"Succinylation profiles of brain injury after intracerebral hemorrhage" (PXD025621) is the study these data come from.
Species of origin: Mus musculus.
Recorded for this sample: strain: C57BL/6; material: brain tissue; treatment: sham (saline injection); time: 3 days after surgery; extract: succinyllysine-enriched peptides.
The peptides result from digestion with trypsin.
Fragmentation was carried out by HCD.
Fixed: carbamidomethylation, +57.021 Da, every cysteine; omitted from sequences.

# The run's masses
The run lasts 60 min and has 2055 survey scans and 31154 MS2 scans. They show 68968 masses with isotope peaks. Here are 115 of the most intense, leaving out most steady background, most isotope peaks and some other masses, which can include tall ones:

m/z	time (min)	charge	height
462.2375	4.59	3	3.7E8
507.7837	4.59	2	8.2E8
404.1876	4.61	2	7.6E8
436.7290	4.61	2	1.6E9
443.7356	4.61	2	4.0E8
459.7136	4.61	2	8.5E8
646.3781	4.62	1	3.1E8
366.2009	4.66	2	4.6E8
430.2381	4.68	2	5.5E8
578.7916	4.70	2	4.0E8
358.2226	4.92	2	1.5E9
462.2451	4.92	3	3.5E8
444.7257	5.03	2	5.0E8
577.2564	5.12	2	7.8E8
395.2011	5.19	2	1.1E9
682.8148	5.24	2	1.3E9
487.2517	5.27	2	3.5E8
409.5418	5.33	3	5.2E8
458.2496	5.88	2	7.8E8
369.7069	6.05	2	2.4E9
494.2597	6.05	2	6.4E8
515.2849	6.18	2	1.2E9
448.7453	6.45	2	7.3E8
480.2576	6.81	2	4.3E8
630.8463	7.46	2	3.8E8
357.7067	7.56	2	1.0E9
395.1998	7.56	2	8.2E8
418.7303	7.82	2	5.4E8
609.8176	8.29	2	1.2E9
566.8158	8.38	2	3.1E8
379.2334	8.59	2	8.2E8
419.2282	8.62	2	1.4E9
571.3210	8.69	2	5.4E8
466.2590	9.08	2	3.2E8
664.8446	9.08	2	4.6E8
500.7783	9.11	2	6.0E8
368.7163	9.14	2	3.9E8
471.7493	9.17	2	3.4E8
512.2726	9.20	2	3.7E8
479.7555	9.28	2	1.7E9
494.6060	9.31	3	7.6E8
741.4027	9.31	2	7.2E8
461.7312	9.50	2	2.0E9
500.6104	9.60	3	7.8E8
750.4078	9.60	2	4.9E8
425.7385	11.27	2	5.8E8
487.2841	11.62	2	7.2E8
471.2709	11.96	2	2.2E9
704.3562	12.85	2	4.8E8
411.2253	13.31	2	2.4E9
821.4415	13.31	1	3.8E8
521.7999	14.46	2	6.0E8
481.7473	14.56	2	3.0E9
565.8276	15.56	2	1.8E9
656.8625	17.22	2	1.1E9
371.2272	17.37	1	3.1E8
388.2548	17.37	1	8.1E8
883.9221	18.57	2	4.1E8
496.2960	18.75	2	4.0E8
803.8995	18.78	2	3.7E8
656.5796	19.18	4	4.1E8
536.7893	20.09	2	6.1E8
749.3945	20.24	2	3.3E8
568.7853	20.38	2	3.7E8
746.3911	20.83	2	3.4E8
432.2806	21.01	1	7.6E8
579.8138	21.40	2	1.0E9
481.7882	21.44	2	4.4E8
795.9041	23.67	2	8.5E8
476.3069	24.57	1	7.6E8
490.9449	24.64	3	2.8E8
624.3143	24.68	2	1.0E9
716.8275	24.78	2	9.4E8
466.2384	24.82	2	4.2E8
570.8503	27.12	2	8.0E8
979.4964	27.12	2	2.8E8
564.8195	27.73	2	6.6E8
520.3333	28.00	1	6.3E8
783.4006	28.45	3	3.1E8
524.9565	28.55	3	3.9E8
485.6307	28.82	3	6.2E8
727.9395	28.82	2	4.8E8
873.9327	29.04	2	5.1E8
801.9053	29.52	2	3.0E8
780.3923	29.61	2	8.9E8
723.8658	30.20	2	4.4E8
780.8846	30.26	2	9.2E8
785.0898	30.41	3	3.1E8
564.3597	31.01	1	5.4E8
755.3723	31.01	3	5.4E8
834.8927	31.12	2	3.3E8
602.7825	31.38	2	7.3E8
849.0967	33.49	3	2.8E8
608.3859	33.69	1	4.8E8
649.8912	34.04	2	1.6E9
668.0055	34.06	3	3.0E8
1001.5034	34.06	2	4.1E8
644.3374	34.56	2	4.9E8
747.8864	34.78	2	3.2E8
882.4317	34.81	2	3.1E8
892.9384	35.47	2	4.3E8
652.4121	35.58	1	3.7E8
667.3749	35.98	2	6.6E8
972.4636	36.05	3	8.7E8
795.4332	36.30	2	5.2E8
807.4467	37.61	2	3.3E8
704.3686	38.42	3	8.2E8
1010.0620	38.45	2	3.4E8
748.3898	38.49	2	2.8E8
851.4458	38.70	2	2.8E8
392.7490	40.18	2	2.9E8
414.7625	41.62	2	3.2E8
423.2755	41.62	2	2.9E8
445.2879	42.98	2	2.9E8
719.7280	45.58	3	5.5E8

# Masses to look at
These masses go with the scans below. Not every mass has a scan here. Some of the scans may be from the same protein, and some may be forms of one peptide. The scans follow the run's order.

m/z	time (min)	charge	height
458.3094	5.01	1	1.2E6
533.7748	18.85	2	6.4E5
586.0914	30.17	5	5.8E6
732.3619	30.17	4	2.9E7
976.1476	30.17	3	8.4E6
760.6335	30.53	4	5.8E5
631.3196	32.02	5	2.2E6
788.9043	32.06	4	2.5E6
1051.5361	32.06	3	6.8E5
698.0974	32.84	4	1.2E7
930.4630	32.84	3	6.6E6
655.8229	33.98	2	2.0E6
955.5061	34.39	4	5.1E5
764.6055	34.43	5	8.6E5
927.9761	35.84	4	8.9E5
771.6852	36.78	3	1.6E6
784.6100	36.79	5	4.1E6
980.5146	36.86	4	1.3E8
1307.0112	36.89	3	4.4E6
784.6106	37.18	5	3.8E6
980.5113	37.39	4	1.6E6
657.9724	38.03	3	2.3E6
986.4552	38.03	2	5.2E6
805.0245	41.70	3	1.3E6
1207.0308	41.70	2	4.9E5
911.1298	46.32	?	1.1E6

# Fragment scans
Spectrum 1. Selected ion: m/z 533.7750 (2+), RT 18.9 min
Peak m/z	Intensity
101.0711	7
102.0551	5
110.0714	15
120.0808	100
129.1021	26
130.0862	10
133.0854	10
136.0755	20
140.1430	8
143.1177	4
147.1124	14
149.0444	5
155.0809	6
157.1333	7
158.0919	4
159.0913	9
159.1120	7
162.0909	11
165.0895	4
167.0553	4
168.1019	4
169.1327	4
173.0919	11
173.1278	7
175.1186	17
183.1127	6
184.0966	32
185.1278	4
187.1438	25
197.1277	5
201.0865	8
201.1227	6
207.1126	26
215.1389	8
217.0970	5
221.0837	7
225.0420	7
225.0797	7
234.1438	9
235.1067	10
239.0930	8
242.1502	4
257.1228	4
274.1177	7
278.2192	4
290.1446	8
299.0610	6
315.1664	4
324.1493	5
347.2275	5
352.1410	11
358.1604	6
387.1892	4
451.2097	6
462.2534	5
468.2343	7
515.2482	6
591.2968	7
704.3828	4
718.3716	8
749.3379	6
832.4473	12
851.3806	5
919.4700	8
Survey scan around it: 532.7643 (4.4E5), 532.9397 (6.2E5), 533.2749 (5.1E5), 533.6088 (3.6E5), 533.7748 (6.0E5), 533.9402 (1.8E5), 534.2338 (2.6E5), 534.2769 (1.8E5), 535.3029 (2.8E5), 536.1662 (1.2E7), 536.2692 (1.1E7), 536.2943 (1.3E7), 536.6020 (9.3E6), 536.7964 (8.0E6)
Top candidate: FSGALEDISK
Posterior probability: 0.99
From: Aspartate aminotransferase, mitochondrial (Got2, P05202)
Peak labels: E immonium (102.0551); F immonium (120.0808); y1-H2O (129.1021); y1-NH3 (130.0862); y1 (147.1124); a2 (207.1126); b2-H2O (217.0970); y2 (234.1438); b2 (235.1067); int GAL (242.1502); b3-H2O (274.1177); y3 (347.2275); int LED (358.1604); y4 (462.2534); y5 (591.2968); y6 (704.3828); y9 (919.4700)

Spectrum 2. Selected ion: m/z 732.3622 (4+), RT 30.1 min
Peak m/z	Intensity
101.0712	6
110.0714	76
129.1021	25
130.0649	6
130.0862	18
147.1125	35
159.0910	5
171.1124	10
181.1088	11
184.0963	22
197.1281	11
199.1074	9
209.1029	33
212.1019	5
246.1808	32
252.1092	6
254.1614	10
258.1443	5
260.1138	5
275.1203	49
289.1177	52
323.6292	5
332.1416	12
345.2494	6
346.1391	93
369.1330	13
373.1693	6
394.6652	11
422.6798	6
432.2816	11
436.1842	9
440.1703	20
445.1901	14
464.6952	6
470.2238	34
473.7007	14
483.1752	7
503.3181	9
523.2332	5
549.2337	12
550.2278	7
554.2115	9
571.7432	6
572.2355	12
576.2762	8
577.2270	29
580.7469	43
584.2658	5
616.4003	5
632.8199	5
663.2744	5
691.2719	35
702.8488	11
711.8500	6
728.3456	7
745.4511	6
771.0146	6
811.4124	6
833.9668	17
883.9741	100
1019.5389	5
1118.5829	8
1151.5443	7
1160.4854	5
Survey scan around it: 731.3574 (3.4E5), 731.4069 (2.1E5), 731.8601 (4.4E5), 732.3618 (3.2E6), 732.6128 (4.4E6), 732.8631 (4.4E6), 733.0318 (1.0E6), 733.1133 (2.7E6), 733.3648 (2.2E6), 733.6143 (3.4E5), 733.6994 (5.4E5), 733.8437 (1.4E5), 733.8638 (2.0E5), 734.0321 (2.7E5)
Top candidate: HACAHNPTGVDPRPEQWK(succ)EIASVVK
Posterior probability: 0.90
From: Aspartate aminotransferase, mitochondrial (Got2, P05202)
Peak labels: Q immonium (101.0712); H immonium (110.0714); y1-H2O (129.1021); y1-NH3 (130.0862); y1 (147.1125); W immonium (159.0910); int PT-CO (171.1124); a2 (181.1088); int PT (199.1074); b2 (209.1029); int NP (212.1019); y2 (246.1808); int HN (252.1092); int PR (254.1614); int TGV (258.1443); b5++ (289.1177); y3 (345.2494); b6++ (346.1391); b3 (369.1330); int TGVD (373.1693); b7++ (394.6652); y4 (432.2816); b8-H2O++ (436.1842); b4 (440.1703); b8++ (445.1901); b9-H2O++ (464.6952); int PTGVD (470.2238); b9++ (473.7007); int CAHN (483.1752); y5 (503.3181); b10++ (523.2332); a5 (549.2337); b11-H2O++ (571.7432); b11-NH3++ (572.2355); b5 (577.2270); b11++ (580.7469); y6 (616.4003); a6 (663.2744); b6 (691.2719); y7 (745.4511); b19+++ (771.0146); y14++ (883.9741); y17++ (1019.5389); y19++ (1118.5829); b11 (1160.4854)

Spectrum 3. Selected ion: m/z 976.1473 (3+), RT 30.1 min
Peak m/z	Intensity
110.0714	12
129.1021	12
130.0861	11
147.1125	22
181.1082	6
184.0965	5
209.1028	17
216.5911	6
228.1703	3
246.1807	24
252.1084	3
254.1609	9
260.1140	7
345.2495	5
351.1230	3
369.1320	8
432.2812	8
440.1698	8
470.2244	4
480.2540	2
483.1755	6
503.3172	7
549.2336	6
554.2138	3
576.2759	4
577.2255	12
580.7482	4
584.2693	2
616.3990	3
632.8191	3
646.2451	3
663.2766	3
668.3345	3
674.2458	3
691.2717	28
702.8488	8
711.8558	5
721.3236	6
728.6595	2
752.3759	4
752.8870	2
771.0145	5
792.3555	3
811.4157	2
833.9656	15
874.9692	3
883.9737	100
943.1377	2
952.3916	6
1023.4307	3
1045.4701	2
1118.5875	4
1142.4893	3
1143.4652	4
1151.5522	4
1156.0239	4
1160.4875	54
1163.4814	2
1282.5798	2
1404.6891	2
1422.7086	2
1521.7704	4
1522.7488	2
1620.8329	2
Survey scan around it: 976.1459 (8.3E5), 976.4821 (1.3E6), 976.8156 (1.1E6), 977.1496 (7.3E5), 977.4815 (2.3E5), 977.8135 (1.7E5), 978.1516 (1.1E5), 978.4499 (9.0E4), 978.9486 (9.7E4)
Same neutral mass as scan 2, at another charge and at about the same time. Recurring here: scan 2's y1, y2, y3, y4, y5, y6, y14++ and y19++.
Top candidate: HACAHNPTGVDPRPEQWK(succ)EIASVVK
Posterior probability: 0.90
From: Aspartate aminotransferase, mitochondrial (Got2, P05202)
Peak labels: H immonium (110.0714); y1-H2O (129.1021); y1-NH3 (130.0861); y1 (147.1125); a2 (181.1082); b2 (209.1028); y2-H2O (228.1703); y2 (246.1807); int HN (252.1084); int PR (254.1609); y3 (345.2495); b3-H2O (351.1230); b3 (369.1320); y4 (432.2812); b4 (440.1698); int PTGVD (470.2244); int PRPE (480.2540); int CAHN (483.1755); y5 (503.3172); a5 (549.2336); b5 (577.2255); b11++ (580.7482); y6 (616.3990); a6 (663.2766); b6-NH3 (674.2458); b6 (691.2717); y14-H2O++ (874.9692); y14++ (883.9737); b10 (1045.4701); y19++ (1118.5875); b11-NH3 (1143.4652); b19++ (1156.0239); b11 (1160.4875); b22-H2O++ (1282.5798)

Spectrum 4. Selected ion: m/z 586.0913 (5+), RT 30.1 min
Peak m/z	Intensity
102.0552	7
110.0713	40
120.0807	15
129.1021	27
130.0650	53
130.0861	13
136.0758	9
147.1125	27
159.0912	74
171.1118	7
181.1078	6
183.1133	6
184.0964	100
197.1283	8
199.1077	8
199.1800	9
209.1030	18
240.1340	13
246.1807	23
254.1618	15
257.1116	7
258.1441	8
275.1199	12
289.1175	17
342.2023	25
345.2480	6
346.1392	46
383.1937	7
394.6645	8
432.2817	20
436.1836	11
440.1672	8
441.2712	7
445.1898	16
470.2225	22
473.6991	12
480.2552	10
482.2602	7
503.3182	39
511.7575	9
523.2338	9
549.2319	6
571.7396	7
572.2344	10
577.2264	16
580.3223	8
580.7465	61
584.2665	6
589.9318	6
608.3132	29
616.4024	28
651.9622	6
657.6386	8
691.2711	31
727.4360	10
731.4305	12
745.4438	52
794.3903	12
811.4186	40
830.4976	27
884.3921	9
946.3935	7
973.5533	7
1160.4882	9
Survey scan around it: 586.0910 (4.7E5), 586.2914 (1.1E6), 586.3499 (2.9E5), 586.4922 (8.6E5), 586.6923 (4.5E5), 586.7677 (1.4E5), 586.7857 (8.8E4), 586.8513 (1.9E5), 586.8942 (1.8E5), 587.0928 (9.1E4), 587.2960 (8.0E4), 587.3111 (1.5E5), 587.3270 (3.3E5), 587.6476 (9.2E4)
The same neutral mass as scan 3, at another charge and at about the same time. The peaks in common include scan 3's b11, b11++, y1, y2, y3, y4, y5 and y6.
Top candidate: HACAHNPTGVDPRPEQWK(succ)EIASVVK
Posterior probability: 0.90
From: Aspartate aminotransferase, mitochondrial (Got2, P05202)
Peak labels: E immonium (102.0552); H immonium (110.0713); y1-H2O (129.1021); y1-NH3 (130.0861); y1 (147.1125); W immonium (159.0912); int PT-CO (171.1118); a2 (181.1078); int PT (199.1077); b2 (209.1030); int TGV-H2O (240.1340); y2 (246.1807); int PR (254.1618); int TGV (258.1441); b5++ (289.1175); y3 (345.2480); b6++ (346.1392); b7++ (394.6645); y4 (432.2817); b8-H2O++ (436.1836); b4 (440.1672); b8++ (445.1898); int PTGVD (470.2225); b9++ (473.6991); int PRPE (480.2552); y5 (503.3182); b10++ (523.2338); a5 (549.2319); b11-H2O++ (571.7396); b11-NH3++ (572.2344); b5 (577.2264); y9++ (580.3223); b11++ (580.7465); b16+++ (589.9318); int PRPEQ (608.3132); y6 (616.4024); b17+++ (651.9622); b6 (691.2711); y7-H2O (727.4360); y7 (745.4438); int PRPEQW (794.3903); b16++ (884.3921); b9 (946.3935); y8 (973.5533); b11 (1160.4882)

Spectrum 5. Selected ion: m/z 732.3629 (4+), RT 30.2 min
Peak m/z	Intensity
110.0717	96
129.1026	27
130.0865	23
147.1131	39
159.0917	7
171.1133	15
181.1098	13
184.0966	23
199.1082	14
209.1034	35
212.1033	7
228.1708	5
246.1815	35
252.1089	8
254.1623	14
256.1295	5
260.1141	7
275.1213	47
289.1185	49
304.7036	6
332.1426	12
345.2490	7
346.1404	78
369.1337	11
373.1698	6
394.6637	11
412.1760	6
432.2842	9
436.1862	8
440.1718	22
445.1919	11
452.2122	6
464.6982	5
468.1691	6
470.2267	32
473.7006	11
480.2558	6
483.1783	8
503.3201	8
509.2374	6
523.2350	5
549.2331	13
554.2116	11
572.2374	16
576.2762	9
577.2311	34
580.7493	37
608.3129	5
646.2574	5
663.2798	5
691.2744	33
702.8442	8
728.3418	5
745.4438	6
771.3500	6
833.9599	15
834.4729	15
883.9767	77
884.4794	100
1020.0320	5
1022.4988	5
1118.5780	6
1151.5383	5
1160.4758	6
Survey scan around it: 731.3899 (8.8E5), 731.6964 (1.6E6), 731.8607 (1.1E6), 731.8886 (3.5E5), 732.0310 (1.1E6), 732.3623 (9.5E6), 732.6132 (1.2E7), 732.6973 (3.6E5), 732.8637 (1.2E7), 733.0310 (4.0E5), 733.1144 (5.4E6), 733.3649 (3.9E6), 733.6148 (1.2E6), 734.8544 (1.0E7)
The same neutral mass as scan 4, in a different charge state and at about the same time. Shared peaks include scan 4's b10++, b11++, y1, y2, y3, y4, y5 and y7.
Top candidate: HACAHNPTGVDPRPEQWK(succ)EIASVVK
Posterior probability: 0.90
From: Aspartate aminotransferase, mitochondrial (Got2, P05202)
Peak labels: H immonium (110.0717); y1-H2O (129.1026); y1-NH3 (130.0865); y1 (147.1131); W immonium (159.0917); int PT-CO (171.1133); a2 (181.1098); int PT (199.1082); b2 (209.1034); int NP (212.1033); y2-H2O (228.1708); y2 (246.1815); int HN (252.1089); int PR (254.1623); int PTG (256.1295); b5++ (289.1185); y3 (345.2490); b6++ (346.1404); b3 (369.1337); int TGVD (373.1698); b7++ (394.6637); a4 (412.1760); y4 (432.2842); b8-H2O++ (436.1862); b4 (440.1718); b8++ (445.1919); b9-H2O++ (464.6982); int PTGVD (470.2267); b9++ (473.7006); int PRPE (480.2558); int CAHN (483.1783); y5 (503.3201); b10++ (523.2350); a5 (549.2331); b11-NH3++ (572.2374); b5 (577.2311); b11++ (580.7493); int PRPEQ (608.3129); a6 (663.2798); b6 (691.2744); y7 (745.4438); y14++ (883.9767); y14++ 13C (884.4794); y19++ (1118.5780)

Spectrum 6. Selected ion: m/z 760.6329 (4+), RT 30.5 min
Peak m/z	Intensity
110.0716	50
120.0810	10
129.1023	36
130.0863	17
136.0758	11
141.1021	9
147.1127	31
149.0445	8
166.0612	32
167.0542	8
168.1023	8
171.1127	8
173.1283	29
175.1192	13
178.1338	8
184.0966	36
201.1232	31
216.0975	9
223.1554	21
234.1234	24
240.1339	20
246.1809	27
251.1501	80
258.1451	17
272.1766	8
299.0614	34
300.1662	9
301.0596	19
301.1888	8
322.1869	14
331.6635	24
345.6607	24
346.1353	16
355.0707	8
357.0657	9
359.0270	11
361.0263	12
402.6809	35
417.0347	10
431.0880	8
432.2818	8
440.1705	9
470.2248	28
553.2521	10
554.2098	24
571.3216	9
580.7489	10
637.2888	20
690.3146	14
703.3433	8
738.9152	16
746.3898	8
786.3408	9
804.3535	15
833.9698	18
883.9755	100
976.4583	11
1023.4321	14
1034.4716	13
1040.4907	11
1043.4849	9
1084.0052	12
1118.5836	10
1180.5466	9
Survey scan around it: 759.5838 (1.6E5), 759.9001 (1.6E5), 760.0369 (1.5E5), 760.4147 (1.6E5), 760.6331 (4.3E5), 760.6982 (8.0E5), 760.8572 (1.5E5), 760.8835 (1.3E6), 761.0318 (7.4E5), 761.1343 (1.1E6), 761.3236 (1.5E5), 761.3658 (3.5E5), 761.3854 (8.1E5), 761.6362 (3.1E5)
Top candidate: LHACAHNPTGVDPRPEQWK(succ)EIASVVK
Posterior probability: 0.40
From: Aspartate aminotransferase, mitochondrial (Got2, P05202), if the peptide is right
Peak labels: H immonium (110.0716); y1-H2O (129.1023); y1-NH3 (130.0863); y1 (147.1127); y3++ (173.1283); a2 (223.1554); int TGV-H2O (240.1339); y2 (246.1809); b2 (251.1501); int TGV (258.1451); b3 (322.1869); b6++ (345.6607); b7++ (402.6809); y4 (432.2818); int HACA (440.1705); int PTGVD (470.2248); b5 (553.2521); y9-H2O++ (571.3216); b12++ (637.2888); b6 (690.3146); b7-H2O (786.3408); b7 (804.3535); y14++ (883.9755); y19++ (1118.5836)

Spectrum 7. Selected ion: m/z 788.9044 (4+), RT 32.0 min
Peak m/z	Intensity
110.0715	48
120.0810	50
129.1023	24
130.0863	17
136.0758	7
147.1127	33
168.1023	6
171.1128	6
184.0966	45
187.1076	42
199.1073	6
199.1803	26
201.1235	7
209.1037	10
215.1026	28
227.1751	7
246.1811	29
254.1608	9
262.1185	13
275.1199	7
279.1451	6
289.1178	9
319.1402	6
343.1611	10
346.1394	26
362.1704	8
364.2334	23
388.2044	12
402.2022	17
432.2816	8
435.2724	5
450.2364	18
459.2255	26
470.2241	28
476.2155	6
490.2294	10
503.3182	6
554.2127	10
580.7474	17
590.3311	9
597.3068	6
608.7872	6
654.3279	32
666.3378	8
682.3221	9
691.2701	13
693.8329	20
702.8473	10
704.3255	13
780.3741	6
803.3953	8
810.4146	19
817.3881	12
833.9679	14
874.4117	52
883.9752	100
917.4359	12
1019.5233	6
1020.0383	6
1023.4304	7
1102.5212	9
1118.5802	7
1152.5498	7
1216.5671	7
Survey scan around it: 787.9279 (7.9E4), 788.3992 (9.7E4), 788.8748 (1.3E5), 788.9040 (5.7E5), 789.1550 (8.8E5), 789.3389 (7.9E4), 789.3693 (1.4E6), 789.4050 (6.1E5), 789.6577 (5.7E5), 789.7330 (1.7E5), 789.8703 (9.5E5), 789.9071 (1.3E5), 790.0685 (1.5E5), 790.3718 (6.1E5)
Top candidate: LLHACAHNPTGVDPRPEQWK(succ)EIASVVK
Posterior probability: 0.40
From: Aspartate aminotransferase, mitochondrial (Got2, P05202), if the peptide is right
Peak labels: H immonium (110.0715); y1-H2O (129.1023); y1-NH3 (130.0863); y1 (147.1127); a2 (199.1803); b2 (227.1751); y2 (246.1811); b3 (364.2334); b7++ (402.2022); y4 (432.2816); b4 (435.2724); b8++ (459.2255); int PTGVD (470.2241); y5 (503.3182); b6 (666.3378); b13++ (693.8329); b7 (803.3953); y14++ (883.9752); b8 (917.4359); y17++ (1019.5233); y19++ (1118.5802)

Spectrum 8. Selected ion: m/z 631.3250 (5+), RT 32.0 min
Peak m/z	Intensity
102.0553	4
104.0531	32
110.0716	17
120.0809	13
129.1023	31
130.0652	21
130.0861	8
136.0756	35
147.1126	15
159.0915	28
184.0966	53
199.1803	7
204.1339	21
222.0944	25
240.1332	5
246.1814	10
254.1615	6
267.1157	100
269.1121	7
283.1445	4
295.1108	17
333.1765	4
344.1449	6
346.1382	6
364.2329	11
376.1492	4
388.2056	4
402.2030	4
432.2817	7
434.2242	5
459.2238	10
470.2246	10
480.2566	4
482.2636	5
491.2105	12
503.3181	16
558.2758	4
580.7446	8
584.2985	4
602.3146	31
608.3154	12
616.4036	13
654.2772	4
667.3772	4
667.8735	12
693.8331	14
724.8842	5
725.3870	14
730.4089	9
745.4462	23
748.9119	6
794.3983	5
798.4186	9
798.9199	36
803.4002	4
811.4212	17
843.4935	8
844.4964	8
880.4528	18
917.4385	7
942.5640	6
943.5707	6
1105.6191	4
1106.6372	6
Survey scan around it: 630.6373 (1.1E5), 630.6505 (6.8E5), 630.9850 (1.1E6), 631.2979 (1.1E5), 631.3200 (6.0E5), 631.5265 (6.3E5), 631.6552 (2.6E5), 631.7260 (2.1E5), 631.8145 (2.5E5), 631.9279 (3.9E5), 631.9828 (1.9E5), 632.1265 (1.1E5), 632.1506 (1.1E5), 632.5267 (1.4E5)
Top candidate: LLHACAHNPTGVDPRPEQWK(succ)EIASVVK
Posterior probability: 0.40
From: Aspartate aminotransferase, mitochondrial (Got2, P05202), if the peptide is right
Peak labels: E immonium (102.0553); H immonium (110.0716); y1-H2O (129.1023); y1-NH3 (130.0861); y1 (147.1126); W immonium (159.0915); a2 (199.1803); y2 (246.1814); b3 (364.2329); b7++ (402.2030); y4 (432.2817); b8++ (459.2238); int PTGVD (470.2246); int PRPE (480.2566); y5 (503.3181); b10++ (558.2758); int PRPEQ (608.3154); y6 (616.4036); b13++ (693.8331); y7 (745.4462); int PRPEQW (794.3983); b7 (803.4002); b8 (917.4385)

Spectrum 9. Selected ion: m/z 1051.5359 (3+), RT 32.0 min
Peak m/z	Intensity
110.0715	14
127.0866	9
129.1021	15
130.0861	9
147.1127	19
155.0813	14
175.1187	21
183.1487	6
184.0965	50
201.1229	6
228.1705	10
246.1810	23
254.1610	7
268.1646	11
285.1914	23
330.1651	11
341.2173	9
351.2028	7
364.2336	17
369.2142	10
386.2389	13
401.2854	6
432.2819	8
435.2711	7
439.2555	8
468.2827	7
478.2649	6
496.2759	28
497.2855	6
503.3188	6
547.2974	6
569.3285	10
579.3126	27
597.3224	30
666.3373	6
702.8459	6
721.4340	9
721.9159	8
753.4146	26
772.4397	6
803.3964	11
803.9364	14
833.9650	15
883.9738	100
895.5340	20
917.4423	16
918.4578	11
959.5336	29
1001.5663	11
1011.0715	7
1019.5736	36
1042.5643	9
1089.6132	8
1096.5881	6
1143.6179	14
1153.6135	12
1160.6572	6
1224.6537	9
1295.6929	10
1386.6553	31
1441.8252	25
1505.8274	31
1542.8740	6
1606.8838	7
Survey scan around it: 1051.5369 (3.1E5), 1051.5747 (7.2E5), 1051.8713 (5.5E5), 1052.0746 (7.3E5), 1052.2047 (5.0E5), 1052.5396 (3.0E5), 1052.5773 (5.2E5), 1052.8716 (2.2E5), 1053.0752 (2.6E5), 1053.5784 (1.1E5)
Top candidate: LLHACAHNPTGVDPRPEQWK(succ)EIASVVK
Posterior probability: 0.40
From: Aspartate aminotransferase, mitochondrial (Got2, P05202), if the peptide is right
Peak labels: H immonium (110.0715); y1-H2O (129.1021); y1-NH3 (130.0861); y1 (147.1127); y2-H2O (228.1705); y2 (246.1810); b3 (364.2336); y4 (432.2819); b4 (435.2711); y5 (503.3188); b6 (666.3373); b7 (803.3964); y14++ (883.9738); b8 (917.4423); b13 (1386.6553)

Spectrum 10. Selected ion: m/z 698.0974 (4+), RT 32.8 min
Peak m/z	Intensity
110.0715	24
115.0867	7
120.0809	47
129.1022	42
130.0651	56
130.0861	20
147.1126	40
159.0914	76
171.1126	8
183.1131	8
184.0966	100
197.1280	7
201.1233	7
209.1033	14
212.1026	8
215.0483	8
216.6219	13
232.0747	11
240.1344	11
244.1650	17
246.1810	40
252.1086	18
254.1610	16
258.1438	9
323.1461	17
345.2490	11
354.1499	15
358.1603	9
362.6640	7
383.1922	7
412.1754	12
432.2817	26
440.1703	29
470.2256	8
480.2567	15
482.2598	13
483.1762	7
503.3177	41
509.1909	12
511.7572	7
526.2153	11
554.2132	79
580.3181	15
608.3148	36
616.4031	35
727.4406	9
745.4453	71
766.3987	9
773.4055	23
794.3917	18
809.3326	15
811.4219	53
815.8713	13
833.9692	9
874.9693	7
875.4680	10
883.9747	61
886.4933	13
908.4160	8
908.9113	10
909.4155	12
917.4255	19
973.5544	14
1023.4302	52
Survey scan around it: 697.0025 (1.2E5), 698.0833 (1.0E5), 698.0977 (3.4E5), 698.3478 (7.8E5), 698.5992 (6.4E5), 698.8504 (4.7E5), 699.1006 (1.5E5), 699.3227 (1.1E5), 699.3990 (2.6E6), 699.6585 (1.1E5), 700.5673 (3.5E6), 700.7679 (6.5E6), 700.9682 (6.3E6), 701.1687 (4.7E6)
Against scan 2, the neutral mass is about 137.06 Da lighter. The peaks in common include that scan's y1, y2, y3, y4, y5, y6, y7 and y14++. Shifted by that mass: that scan's b3 to 232.0747 (b2 here), b5 to 440.1703 (b4 here), b6 to 554.2132 (b5 here), b11 to 1023.4302 (b10 here).
Top candidate: ACAHNPTGVDPRPEQWK(succ)EIASVVK
Posterior probability: 0.90
From: Aspartate aminotransferase, mitochondrial (Got2, P05202)
Peak labels: H immonium (110.0715); y1-H2O (129.1022); y1-NH3 (130.0861); y1 (147.1126); W immonium (159.0914); int AH (209.1033); int NP (212.1026); b2 (232.0747); int TGV-H2O (240.1344); y2 (246.1810); int HN (252.1086); int PR (254.1610); int TGV (258.1438); int AHN (323.1461); y3 (345.2490); int K(succ)E (358.1603); a4 (412.1754); y4 (432.2817); b4 (440.1703); int PTGVD (470.2256); int PRPE (480.2567); int CAHN (483.1762); y5 (503.3177); a5 (526.2153); b5 (554.2132); y9++ (580.3181); int PRPEQ (608.3148); y6 (616.4031); y7-H2O (727.4406); y7 (745.4453); int PRPEQW (794.3917); b8 (809.3326); b15++ (815.8713); y14-H2O++ (874.9693); y14-NH3++ (875.4680); y14++ (883.9747); b16++ (908.9113); b16++ 13C (909.4155); y8 (973.5544); b10 (1023.4302)

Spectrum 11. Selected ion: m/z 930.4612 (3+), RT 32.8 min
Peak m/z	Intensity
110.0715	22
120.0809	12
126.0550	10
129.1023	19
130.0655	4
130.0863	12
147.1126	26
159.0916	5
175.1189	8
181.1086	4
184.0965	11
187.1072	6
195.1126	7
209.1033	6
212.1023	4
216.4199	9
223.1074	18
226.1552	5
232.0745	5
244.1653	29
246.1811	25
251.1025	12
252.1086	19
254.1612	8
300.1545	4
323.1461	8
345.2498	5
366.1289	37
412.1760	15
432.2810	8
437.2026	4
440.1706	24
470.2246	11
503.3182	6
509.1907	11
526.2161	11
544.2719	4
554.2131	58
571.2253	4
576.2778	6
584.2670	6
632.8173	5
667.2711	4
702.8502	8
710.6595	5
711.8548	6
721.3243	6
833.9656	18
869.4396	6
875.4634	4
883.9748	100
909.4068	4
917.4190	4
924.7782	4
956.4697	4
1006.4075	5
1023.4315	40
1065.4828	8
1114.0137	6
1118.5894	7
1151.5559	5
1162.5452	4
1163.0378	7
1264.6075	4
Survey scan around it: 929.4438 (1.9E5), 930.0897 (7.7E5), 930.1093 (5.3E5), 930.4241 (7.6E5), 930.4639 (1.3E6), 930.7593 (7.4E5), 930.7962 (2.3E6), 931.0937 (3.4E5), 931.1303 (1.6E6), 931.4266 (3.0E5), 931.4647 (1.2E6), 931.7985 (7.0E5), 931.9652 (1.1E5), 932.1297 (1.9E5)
Top candidate: ACAHNPTGVDPRPEQWK(succ)EIASVVK
Posterior probability: 0.40
From: Aspartate aminotransferase, mitochondrial (Got2, P05202), if the peptide is right
Peak labels: H immonium (110.0715); y1-H2O (129.1023); y1-NH3 (130.0863); y1 (147.1126); W immonium (159.0916); int AH-CO (181.1086); int SV (187.1072); int AH (209.1033); int NP (212.1023); b2 (232.0745); y2 (246.1811); int HN (252.1086); int PR (254.1612); int AHN (323.1461); y3 (345.2498); a4 (412.1760); y4 (432.2810); b4 (440.1706); int PTGVD (470.2246); y5 (503.3182); a5 (526.2161); b5 (554.2131); y14-NH3++ (875.4634); y14++ (883.9748); p-NH3+++ (924.7782); b10-NH3 (1006.4075); b10 (1023.4315); y19++ (1118.5894)

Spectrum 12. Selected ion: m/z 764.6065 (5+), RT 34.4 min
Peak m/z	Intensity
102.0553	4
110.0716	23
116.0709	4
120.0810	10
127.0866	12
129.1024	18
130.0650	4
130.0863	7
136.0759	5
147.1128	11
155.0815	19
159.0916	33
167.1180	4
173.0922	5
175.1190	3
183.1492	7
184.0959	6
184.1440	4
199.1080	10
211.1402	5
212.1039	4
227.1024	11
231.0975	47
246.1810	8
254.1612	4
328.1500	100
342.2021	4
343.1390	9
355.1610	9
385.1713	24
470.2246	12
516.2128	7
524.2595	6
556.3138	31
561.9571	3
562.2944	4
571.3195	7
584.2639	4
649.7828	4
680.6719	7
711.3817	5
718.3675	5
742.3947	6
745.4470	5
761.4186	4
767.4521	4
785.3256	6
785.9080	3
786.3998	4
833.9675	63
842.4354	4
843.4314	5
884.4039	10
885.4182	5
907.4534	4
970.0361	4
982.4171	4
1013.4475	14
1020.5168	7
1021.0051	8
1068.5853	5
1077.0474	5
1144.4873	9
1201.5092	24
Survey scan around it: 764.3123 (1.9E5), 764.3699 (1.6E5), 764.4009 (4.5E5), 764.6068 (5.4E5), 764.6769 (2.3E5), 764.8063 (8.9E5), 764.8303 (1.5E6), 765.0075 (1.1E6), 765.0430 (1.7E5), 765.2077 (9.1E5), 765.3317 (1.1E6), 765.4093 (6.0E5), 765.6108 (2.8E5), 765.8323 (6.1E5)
Against scan 5, the neutral mass is about 892.57 Da heavier. The peaks in common include that scan's y1, y2 and y7.
Top candidate: IPEQSVLLLHACAHNPTGVDPRPEQWKEIASVVK
Posterior probability: 0.60
From: Aspartate aminotransferase, mitochondrial (Got2, P05202), if the peptide is right
Peak labels: E immonium (102.0553); H immonium (110.0716); y1-H2O (129.1024); y1-NH3 (130.0863); y1 (147.1128); W immonium (159.0916); a2 (183.1492); b2 (211.1402); y2 (246.1810); int PEQ (355.1610); int PTGVD (470.2246); y14+++ (556.3138); b15+++ (561.9571); b15+++ 13C (562.2944); b20+++ (718.3675); y7 (745.4470); y14++ (833.9675); b15++ (842.4354); y19++ (1068.5853); b20++ (1077.0474)

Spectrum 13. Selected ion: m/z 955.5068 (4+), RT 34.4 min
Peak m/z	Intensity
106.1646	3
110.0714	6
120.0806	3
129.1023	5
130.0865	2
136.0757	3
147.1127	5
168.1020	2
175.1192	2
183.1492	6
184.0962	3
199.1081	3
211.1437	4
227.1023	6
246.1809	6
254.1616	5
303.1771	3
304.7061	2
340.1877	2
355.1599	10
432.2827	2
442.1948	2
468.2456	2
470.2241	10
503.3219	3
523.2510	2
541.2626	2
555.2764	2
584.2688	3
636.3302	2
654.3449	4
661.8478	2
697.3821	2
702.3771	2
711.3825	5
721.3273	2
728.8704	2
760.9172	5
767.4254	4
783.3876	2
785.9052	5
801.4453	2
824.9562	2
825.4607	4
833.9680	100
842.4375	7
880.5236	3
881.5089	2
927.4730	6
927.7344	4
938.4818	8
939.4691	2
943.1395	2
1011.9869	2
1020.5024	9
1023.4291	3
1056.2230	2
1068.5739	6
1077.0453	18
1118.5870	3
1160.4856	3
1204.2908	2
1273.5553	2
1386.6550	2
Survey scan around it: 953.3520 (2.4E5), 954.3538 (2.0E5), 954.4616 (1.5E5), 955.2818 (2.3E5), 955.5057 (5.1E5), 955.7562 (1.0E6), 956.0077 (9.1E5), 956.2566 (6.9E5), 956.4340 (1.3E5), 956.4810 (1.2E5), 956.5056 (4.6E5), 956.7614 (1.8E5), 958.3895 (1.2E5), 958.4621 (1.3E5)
Against scan 5, the neutral mass is about 892.58 Da heavier. Shared peaks include that scan's y1, y2, y4 and y5.
Top candidate: IPEQSVLLLHACAHNPTGVDPRPEQWKEIASVVK
Posterior probability: 0.90
From: Aspartate aminotransferase, mitochondrial (Got2, P05202)
Peak labels: H immonium (110.0714); y1-H2O (129.1023); y1-NH3 (130.0865); y1 (147.1127); a2 (183.1492); int PT (199.1081); b2 (211.1437); int PE (227.1023); y2 (246.1809); int PR (254.1616); b3 (340.1877); int PEQ (355.1599); y4 (432.2827); int PEQS (442.1948); b4 (468.2456); int PTGVD (470.2241); y5 (503.3219); int PEQSV (541.2626); b5 (555.2764); b6-H2O (636.3302); b6 (654.3449); b7 (767.4254); y14-H2O++ (824.9562); y14-NH3++ (825.4607); y14++ (833.9680); b15++ (842.4375); b8 (880.5236); y19++ (1068.5739); b20++ (1077.0453)

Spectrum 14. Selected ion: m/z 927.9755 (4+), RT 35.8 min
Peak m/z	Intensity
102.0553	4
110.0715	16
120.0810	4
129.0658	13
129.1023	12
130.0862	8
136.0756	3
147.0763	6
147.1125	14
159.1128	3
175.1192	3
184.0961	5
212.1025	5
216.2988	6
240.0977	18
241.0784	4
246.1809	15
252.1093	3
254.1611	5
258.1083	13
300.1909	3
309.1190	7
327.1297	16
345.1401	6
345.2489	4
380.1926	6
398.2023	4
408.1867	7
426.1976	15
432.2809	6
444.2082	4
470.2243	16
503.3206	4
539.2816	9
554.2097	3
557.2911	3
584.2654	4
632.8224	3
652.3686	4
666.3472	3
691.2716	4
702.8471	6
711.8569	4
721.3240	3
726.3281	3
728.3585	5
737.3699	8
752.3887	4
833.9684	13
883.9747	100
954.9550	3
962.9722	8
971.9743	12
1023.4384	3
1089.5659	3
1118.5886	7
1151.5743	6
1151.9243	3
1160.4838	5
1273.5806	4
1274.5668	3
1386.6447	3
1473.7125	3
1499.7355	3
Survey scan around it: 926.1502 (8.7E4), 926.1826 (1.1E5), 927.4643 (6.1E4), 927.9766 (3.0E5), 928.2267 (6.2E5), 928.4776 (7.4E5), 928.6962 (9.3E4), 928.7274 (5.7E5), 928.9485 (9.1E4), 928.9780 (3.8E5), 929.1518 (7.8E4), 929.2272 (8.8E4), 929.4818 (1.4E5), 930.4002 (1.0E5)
Top candidate: EQSVLLLHACAHNPTGVDPRPEQWK(succ)EIASVVK
Posterior probability: 0.40
From: Aspartate aminotransferase, mitochondrial (Got2, P05202), if the peptide is right
Peak labels: a1 (102.0553); H immonium (110.0715); y1-H2O (129.1023); y1-NH3 (130.0862); y1 (147.1125); int NP (212.1025); b2-H2O (240.0977); b2-NH3 (241.0784); y2 (246.1809); int HN (252.1093); int PR (254.1611); b2 (258.1083); y6-NH3++ (300.1909); b3-H2O (327.1297); b3 (345.1401); y3 (345.2489); b4-H2O (426.1976); y4 (432.2809); b4 (444.2082); int PTGVD (470.2243); y5 (503.3206); b5-H2O (539.2816); b5 (557.2911); b6-H2O (652.3686); b13-H2O++ (728.3585); b13++ (737.3699); y14++ (883.9747); b18-H2O++ (962.9722); b18++ (971.9743); y19++ (1118.5886); b13 (1473.7125)

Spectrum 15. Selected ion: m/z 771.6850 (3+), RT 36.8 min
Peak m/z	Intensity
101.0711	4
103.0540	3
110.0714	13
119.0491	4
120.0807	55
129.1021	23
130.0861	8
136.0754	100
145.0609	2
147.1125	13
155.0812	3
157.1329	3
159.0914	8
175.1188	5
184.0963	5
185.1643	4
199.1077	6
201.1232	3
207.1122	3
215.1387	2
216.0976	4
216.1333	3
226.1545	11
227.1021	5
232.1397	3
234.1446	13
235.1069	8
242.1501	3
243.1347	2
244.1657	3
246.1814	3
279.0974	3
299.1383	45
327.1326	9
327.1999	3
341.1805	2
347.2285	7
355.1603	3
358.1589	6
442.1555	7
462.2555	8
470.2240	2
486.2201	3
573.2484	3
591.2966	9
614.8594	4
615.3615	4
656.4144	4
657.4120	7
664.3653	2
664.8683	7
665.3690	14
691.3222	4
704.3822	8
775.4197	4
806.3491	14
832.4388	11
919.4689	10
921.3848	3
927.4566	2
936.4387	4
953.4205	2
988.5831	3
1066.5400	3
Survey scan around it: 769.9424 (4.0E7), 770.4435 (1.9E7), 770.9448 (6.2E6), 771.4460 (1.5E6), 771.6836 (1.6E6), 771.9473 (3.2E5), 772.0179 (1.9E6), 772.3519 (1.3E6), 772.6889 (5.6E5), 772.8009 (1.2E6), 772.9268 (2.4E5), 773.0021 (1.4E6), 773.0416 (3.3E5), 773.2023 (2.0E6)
Compared with scan 1, the neutral mass is about 1246.50 Da heavier. Recurring here: that scan's y1, y2, y3, y4, y5, y6 and y9.
Top candidate: YYDPKTCGFDFSGALEDISK
Posterior probability: 0.99
From: Aspartate aminotransferase, mitochondrial (Got2, P05202)
Peak labels: F immonium (120.0807); y1-H2O (129.1021); y1-NH3 (130.0861); Y immonium (136.0754); int SG (145.0609); y1 (147.1125); int IS (201.1232); int FS-CO (207.1122); int LE-CO (215.1387); int SGA (216.0976); y2-H2O (216.1333); int PK (226.1545); y2 (234.1446); int FS (235.1069); int GAL (242.1501); int LE (243.1347); int YD (279.0974); a2 (299.1383); b2 (327.1326); int PKT (327.1999); int DPK (341.1805); y3 (347.2285); int LED (358.1589); b3 (442.1555); y4 (462.2555); y5 (591.2966); int PKTCGF (691.3222); y6 (704.3822); y7 (775.4197); y8 (832.4388); y9 (919.4689); y17++ (936.4387); y10 (1066.5400)

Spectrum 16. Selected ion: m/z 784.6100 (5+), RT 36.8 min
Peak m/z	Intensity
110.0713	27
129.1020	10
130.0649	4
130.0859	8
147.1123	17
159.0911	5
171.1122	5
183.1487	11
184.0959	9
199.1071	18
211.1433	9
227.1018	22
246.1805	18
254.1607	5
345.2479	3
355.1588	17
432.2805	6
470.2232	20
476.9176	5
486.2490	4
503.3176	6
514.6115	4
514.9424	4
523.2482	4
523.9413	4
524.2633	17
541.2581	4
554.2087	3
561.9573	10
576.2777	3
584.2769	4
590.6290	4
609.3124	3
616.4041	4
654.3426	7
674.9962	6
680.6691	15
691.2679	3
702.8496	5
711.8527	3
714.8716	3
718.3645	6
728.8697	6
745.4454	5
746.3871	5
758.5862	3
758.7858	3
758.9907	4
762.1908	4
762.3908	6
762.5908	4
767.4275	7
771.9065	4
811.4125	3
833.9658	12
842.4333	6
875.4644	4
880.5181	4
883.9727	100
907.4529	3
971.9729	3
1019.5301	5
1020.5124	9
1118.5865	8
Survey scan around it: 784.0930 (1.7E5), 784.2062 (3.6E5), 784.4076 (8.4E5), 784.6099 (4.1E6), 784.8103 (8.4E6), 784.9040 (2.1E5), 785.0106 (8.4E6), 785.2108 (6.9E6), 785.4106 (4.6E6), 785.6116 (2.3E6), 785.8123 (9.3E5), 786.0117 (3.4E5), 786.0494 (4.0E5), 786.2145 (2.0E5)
Relative to scan 13, the neutral mass is about 100.02 Da heavier. Recurring here: scan 13's b6, b7, b8, b15++, y1, y2, y4 and y5. Shifted by that mass, divided by the ion's charge: that scan's y14++ to 883.9727, y19++ to 1118.5865.
Top candidate: IPEQSVLLLHACAHNPTGVDPRPEQWK(succ)EIASVVK
Posterior probability: 0.90
From: Aspartate aminotransferase, mitochondrial (Got2, P05202)
Peak labels: H immonium (110.0713); y1-H2O (129.1020); y1-NH3 (130.0859); y1 (147.1123); W immonium (159.0911); int PT-CO (171.1122); a2 (183.1487); int PT (199.1071); b2 (211.1433); int PE (227.1018); y2 (246.1805); int PR (254.1607); y3 (345.2479); int PEQ (355.1588); y4 (432.2805); int PTGVD (470.2232); y5 (503.3176); b14+++ (523.9413); int PEQSV (541.2581); b15+++ (561.9573); y6 (616.4041); b6 (654.3426); b20+++ (718.3645); y7 (745.4454); b7 (767.4275); b15++ (842.4333); y14-NH3++ (875.4644); b8 (880.5181); y14++ (883.9727); b19++ (1019.5301); y19++ (1118.5865)

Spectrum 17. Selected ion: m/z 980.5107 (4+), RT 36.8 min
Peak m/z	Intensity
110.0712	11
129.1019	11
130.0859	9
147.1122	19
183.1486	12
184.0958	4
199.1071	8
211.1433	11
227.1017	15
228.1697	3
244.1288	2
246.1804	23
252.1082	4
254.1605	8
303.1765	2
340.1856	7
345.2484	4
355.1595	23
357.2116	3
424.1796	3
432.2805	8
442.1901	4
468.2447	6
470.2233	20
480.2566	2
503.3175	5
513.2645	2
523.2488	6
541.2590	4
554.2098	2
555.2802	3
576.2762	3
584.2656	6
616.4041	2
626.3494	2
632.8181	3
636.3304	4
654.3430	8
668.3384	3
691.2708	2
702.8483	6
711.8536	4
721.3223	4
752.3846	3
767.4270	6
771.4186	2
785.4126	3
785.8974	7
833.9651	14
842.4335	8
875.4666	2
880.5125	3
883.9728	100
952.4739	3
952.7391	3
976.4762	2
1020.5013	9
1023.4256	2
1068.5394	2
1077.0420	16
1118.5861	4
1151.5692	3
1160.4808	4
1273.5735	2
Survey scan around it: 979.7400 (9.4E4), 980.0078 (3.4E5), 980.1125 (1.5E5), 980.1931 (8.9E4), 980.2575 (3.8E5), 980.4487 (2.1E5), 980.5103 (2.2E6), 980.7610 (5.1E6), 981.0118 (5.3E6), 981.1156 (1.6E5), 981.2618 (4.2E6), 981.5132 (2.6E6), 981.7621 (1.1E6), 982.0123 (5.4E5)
Same neutral mass as scan 16, in a different charge state and at about the same time. The peaks in common include scan 16's y1, y2, y3, y4, y5, y6, y14++ and y19++.
Top candidate: IPEQSVLLLHACAHNPTGVDPRPEQWK(succ)EIASVVK
Posterior probability: 0.90
From: Aspartate aminotransferase, mitochondrial (Got2, P05202)
Peak labels: H immonium (110.0712); y1-H2O (129.1019); y1-NH3 (130.0859); y1 (147.1122); a2 (183.1486); int PT (199.1071); b2 (211.1433); int PE (227.1017); y2-H2O (228.1697); y2 (246.1804); int HN (252.1082); int PR (254.1605); b3 (340.1856); y3 (345.2484); int PEQ (355.1595); int ASVV (357.2116); y4 (432.2805); int PEQS (442.1901); b4 (468.2447); int PTGVD (470.2233); int PRPE (480.2566); y5 (503.3175); int PEQSV (541.2590); b5 (555.2802); y6 (616.4041); a6 (626.3494); b6-H2O (636.3304); b6 (654.3430); b7 (767.4270); b14++ (785.4126); b15++ (842.4335); y14-NH3++ (875.4666); b8 (880.5125); y14++ (883.9728); b20++ (1077.0420); y19++ (1118.5861)

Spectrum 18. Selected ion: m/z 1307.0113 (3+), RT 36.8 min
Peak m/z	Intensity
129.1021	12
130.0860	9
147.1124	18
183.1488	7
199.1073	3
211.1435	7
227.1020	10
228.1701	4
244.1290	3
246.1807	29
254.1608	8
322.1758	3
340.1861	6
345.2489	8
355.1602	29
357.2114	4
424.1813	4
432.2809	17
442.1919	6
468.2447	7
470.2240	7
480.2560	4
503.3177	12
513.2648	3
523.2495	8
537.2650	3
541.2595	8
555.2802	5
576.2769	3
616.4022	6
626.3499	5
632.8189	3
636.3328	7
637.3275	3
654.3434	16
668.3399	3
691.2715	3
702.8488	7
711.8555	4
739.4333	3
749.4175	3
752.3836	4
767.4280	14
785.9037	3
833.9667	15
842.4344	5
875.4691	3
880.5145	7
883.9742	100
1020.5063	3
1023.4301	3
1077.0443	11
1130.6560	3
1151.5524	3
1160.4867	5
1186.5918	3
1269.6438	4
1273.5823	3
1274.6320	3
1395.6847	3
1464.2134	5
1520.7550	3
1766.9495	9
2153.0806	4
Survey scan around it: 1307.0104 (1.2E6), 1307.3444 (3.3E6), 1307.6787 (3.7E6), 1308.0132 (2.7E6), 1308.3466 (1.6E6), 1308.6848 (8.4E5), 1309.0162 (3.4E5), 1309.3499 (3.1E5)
Same neutral mass as scan 16, in a different charge state and at about the same time. Shared peaks include that scan's b15++, y1, y2, y3, y4, y5, y6 and y14++.
Top candidate: IPEQSVLLLHACAHNPTGVDPRPEQWK(succ)EIASVVK
Posterior probability: 0.90
From: Aspartate aminotransferase, mitochondrial (Got2, P05202)
Peak labels: y1-H2O (129.1021); y1-NH3 (130.0860); y1 (147.1124); a2 (183.1488); int PT (199.1073); b2 (211.1435); int PE (227.1020); y2-H2O (228.1701); y2 (246.1807); int PR (254.1608); b3-H2O (322.1758); b3 (340.1861); y3 (345.2489); int PEQ (355.1602); int ASVV (357.2114); y4 (432.2809); int PEQS (442.1919); b4 (468.2447); int PTGVD (470.2240); int PRPE (480.2560); y5 (503.3177); b5-H2O (537.2650); int PEQSV (541.2595); b5 (555.2802); y6 (616.4022); a6 (626.3499); b6-H2O (636.3328); b6 (654.3434); a7 (739.4333); b7-H2O (749.4175); b7 (767.4280); b15++ (842.4344); y14-NH3++ (875.4691); b8 (880.5145); y14++ (883.9742); b20++ (1077.0443); b10 (1130.6560); y14 (1766.9495); b20 (2153.0806)

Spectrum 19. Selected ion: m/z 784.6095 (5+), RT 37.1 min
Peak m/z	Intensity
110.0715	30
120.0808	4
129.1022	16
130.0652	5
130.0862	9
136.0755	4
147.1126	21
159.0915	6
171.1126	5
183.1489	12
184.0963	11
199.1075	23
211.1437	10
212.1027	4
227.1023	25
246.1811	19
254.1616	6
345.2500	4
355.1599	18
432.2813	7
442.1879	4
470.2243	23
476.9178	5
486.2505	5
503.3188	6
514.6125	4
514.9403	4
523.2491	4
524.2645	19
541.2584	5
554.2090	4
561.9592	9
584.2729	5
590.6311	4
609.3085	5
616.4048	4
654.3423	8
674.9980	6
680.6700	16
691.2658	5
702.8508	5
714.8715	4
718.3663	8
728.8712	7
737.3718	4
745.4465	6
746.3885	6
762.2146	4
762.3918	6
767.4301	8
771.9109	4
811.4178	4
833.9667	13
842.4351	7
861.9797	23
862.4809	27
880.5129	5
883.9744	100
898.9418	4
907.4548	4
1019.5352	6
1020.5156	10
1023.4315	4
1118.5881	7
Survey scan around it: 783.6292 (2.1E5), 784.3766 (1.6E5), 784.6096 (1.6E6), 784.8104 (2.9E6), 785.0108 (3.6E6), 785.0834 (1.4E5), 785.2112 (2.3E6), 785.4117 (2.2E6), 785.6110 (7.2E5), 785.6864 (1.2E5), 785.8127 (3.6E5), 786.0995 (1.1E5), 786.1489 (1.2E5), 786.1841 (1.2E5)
The same neutral mass as scan 18, in a different charge state and at about the same time. Recurring here: scan 18's b15++, y1, y2, y3, y4, y5, y6 and y14++.
Top candidate: IPEQSVLLLHACAHNPTGVDPRPEQWK(succ)EIASVVK
Posterior probability: 0.90
From: Aspartate aminotransferase, mitochondrial (Got2, P05202)
Peak labels: H immonium (110.0715); y1-H2O (129.1022); y1-NH3 (130.0862); y1 (147.1126); W immonium (159.0915); int PT-CO (171.1126); a2 (183.1489); int PT (199.1075); b2 (211.1437); int NP (212.1027); int PE (227.1023); y2 (246.1811); int PR (254.1616); y3 (345.2500); int PEQ (355.1599); y4 (432.2813); int PTGVD (470.2243); y5 (503.3188); int PEQSV (541.2584); b15+++ (561.9592); y6 (616.4048); b6 (654.3423); b20+++ (718.3663); y7 (745.4465); b7 (767.4301); b15++ (842.4351); b8 (880.5129); y14++ (883.9744); b19++ (1019.5352); y19++ (1118.5881)

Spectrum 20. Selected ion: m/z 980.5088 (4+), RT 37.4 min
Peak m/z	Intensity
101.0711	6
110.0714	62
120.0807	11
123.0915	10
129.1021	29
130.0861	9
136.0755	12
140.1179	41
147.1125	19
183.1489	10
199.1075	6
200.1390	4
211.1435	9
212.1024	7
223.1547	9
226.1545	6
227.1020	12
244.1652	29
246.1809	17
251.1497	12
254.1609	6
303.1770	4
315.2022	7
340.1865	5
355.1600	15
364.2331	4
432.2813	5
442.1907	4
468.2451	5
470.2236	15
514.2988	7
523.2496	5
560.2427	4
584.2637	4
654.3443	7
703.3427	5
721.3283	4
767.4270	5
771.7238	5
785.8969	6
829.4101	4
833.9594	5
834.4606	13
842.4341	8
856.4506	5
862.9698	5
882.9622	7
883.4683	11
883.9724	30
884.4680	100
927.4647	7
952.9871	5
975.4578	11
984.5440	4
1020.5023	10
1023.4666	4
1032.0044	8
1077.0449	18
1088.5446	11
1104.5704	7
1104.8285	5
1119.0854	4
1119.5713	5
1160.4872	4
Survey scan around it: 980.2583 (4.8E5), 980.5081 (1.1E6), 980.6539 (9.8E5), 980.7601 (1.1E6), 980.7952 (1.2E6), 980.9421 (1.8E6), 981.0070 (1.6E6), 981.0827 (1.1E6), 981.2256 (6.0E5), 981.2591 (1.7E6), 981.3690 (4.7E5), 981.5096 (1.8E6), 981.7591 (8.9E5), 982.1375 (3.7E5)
Same neutral mass as scan 19, in a different charge state and at about the same time. The peaks in common include that scan's b2, b6, b7, b15++, y1, y2, y4 and y14++.
Top candidate: IPEQSVLLLHACAHNPTGVDPRPEQWK(succ)EIASVVK
Posterior probability: 0.90
From: Aspartate aminotransferase, mitochondrial (Got2, P05202)
Peak labels: Q immonium (101.0711); H immonium (110.0714); y1-H2O (129.1021); y1-NH3 (130.0861); y1 (147.1125); a2 (183.1489); b2 (211.1435); y2 (246.1809); b3 (340.1865); int PEQ (355.1600); int LLH (364.2331); y4 (432.2813); int PEQS (442.1907); b4 (468.2451); int PTGVD (470.2236); b6 (654.3443); b7 (767.4270); b15++ (842.4341); y14++ (883.9724); b20++ (1077.0449)

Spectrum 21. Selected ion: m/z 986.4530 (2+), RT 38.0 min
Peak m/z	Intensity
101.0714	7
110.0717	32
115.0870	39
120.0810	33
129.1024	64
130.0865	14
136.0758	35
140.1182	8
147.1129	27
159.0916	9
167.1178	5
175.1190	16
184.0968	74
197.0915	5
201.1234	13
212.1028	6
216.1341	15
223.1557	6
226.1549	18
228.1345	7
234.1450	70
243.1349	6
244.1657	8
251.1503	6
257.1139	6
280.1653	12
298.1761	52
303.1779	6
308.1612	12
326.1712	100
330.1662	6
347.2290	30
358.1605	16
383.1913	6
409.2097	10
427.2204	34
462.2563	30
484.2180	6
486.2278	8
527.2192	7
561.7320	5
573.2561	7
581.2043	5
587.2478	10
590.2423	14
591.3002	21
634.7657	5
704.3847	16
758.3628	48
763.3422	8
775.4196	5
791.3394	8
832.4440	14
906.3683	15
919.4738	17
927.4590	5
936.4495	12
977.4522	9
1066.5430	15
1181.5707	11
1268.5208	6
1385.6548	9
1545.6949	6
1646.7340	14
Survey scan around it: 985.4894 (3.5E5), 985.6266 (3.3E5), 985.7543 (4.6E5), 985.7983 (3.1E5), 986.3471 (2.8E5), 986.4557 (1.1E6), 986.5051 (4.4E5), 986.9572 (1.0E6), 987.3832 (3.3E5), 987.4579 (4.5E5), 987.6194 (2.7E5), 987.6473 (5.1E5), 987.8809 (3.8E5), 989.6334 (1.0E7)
Compared with scan 15, this peptide measures about 341.14 Da lighter. Shared peaks include that scan's y3, y4, y5, y6, y7, y8, y9 and y10.
Top candidate: PK(succ)TCGFDFSGALEDISK
Posterior probability: 0.90
From: Aspartate aminotransferase, mitochondrial (Got2, P05202)
Peak labels: F immonium (120.0810); y1-H2O (129.1024); y1-NH3 (130.0865); y1 (147.1129); int IS (201.1234); y2-H2O (216.1341); y2 (234.1450); int LE (243.1349); a2 (298.1761); b2-H2O (308.1612); b2 (326.1712); int K(succ)T (330.1662); y3 (347.2290); int LED (358.1605); b3-H2O (409.2097); b3 (427.2204); y4 (462.2563); b8++ (527.2192); b9-H2O++ (561.7320); b4 (587.2478); b10-H2O++ (590.2423); y5 (591.3002); b11++ (634.7657); y6 (704.3847); a6 (763.3422); y7 (775.4196); b6 (791.3394); y8 (832.4440); b7 (906.3683); y9 (919.4738); p-H2O++ (977.4522); y10 (1066.5430); y11 (1181.5707); b11 (1268.5208); y13 (1385.6548); y14 (1545.6949); y15 (1646.7340)

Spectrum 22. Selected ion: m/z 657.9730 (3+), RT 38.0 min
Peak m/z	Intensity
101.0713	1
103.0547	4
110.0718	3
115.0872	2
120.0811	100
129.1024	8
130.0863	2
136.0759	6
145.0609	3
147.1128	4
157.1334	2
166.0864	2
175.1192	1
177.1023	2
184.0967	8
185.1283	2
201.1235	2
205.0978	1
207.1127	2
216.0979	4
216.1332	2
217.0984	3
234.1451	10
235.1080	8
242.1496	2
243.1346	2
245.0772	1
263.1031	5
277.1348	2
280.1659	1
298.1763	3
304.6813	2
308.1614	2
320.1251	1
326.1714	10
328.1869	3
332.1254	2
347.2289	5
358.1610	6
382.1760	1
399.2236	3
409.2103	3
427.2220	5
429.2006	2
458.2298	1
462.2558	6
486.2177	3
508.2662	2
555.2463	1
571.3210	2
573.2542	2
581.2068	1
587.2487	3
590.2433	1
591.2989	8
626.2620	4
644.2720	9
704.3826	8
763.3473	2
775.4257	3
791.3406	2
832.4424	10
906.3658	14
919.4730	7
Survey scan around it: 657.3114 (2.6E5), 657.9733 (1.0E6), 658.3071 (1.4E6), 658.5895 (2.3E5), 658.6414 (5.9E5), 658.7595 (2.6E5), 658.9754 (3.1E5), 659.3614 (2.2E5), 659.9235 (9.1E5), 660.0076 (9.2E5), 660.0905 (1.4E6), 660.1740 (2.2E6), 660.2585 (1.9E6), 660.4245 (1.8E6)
The same neutral mass as scan 21, in a different charge state and at about the same time. Shared peaks include scan 21's y2, y3, y4, y5, y6, y7, y8 and y9.
Top candidate: PK(succ)TCGFDFSGALEDISK
Posterior probability: 0.90
From: Aspartate aminotransferase, mitochondrial (Got2, P05202)
Peak labels: F immonium (120.0811); y1-H2O (129.1024); y1-NH3 (130.0863); int SG (145.0609); y1 (147.1128); int AL-CO (157.1334); int GF-CO (177.1023); int AL (185.1283); int IS (201.1235); int GF (205.0978); int FS-CO (207.1127); int SGA (216.0979); y2-H2O (216.1332); int FS-H2O (217.0984); y2 (234.1451); int FS (235.1080); int GAL (242.1496); int LE (243.1346); int ED (245.0772); int FD (263.1031); a2 (298.1763); b2-H2O (308.1614); int GFD (320.1251); b2 (326.1714); y3 (347.2289); int LED (358.1610); a3 (399.2236); b3-H2O (409.2103); b3 (427.2220); int ALED (429.2006); y4 (462.2558); b4 (587.2487); b10-H2O++ (590.2433); y5 (591.2989); b5-H2O (626.2620); b5 (644.2720); y6 (704.3826); a6 (763.3473); y7 (775.4257); b6 (791.3406); y8 (832.4424); b7 (906.3658); y9 (919.4730)

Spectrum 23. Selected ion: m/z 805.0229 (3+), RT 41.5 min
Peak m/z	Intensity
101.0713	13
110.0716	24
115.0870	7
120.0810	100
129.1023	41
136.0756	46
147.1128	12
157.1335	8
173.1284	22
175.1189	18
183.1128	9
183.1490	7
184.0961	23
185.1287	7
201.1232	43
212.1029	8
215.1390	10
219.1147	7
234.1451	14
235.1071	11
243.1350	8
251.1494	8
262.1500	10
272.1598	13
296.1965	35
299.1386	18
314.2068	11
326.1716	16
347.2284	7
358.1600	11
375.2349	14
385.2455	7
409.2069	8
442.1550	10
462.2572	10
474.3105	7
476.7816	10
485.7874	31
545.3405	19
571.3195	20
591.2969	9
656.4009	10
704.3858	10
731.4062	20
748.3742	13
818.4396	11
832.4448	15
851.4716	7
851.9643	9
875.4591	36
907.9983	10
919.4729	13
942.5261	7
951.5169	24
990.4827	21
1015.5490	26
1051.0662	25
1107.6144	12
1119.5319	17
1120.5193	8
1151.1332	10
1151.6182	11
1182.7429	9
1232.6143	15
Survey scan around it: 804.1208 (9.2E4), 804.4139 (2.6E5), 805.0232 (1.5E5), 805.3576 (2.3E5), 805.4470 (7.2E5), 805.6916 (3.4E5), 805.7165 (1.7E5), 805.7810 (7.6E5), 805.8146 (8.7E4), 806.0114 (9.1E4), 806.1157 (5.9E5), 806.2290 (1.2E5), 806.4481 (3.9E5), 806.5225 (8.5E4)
Relative to scan 15, this peptide measures about 100.01 Da heavier. Shared peaks include that scan's y1, y2, y3, y4, y5, y6, y8 and y9.
Top candidate: YYDPK(succ)TCGFDFSGALEDISK
Posterior probability: 0.90
From: Aspartate aminotransferase, mitochondrial (Got2, P05202)
Peak labels: F immonium (120.0810); y1-H2O (129.1023); Y immonium (136.0756); y1 (147.1128); y2 (234.1451); a2 (299.1386); y3 (347.2284); int LED (358.1600); b3 (442.1550); y4 (462.2572); y5 (591.2969); y6 (704.3858); y8 (832.4448); y9 (919.4729)

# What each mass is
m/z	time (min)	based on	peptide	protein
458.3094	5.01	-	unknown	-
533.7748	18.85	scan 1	FSGALEDISK	Got2
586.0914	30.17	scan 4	HACAHNPTGVDPRPEQWK(succ)EIASVVK	Got2
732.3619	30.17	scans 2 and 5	HACAHNPTGVDPRPEQWK(succ)EIASVVK	Got2
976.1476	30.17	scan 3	HACAHNPTGVDPRPEQWK(succ)EIASVVK	Got2
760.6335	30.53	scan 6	LHACAHNPTGVDPRPEQWK(succ)EIASVVK (only a guess)	Got2, if the peptide is right
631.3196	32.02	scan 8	LLHACAHNPTGVDPRPEQWK(succ)EIASVVK (only a guess)	Got2, if the peptide is right
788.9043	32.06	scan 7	LLHACAHNPTGVDPRPEQWK(succ)EIASVVK (only a guess)	Got2, if the peptide is right
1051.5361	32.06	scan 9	LLHACAHNPTGVDPRPEQWK(succ)EIASVVK (only a guess)	Got2, if the peptide is right
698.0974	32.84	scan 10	ACAHNPTGVDPRPEQWK(succ)EIASVVK	Got2
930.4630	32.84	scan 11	ACAHNPTGVDPRPEQWK(succ)EIASVVK (only a guess)	Got2, if the peptide is right
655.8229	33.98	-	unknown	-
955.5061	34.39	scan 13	IPEQSVLLLHACAHNPTGVDPRPEQWKEIASVVK	Got2
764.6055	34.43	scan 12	IPEQSVLLLHACAHNPTGVDPRPEQWKEIASVVK (uncertain)	Got2, if the peptide is right
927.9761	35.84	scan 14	EQSVLLLHACAHNPTGVDPRPEQWK(succ)EIASVVK (only a guess)	Got2, if the peptide is right
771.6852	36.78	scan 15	YYDPKTCGFDFSGALEDISK	Got2
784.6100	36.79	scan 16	IPEQSVLLLHACAHNPTGVDPRPEQWK(succ)EIASVVK	Got2
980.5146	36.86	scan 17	IPEQSVLLLHACAHNPTGVDPRPEQWK(succ)EIASVVK	Got2
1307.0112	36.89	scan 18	IPEQSVLLLHACAHNPTGVDPRPEQWK(succ)EIASVVK	Got2
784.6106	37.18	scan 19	IPEQSVLLLHACAHNPTGVDPRPEQWK(succ)EIASVVK	Got2
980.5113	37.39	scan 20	IPEQSVLLLHACAHNPTGVDPRPEQWK(succ)EIASVVK	Got2
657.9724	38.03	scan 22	PK(succ)TCGFDFSGALEDISK	Got2
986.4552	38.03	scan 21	PK(succ)TCGFDFSGALEDISK	Got2
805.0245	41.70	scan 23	YYDPK(succ)TCGFDFSGALEDISK	Got2
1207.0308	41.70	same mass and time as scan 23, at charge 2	YYDPK(succ)TCGFDFSGALEDISK	Got2
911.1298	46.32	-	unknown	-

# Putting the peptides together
- Scans 1, 2, 3, 4, 5, 10, 13, 15, 16, 17, 18, 19, 20, 21, 22 and 23: 6 peptides of Aspartate aminotransferase, mitochondrial (Got2, P05202). These scans cover residues 181-234 of its 430 residues. Scans 6, 7, 8, 9, 11, 12 and 14 may belong here too.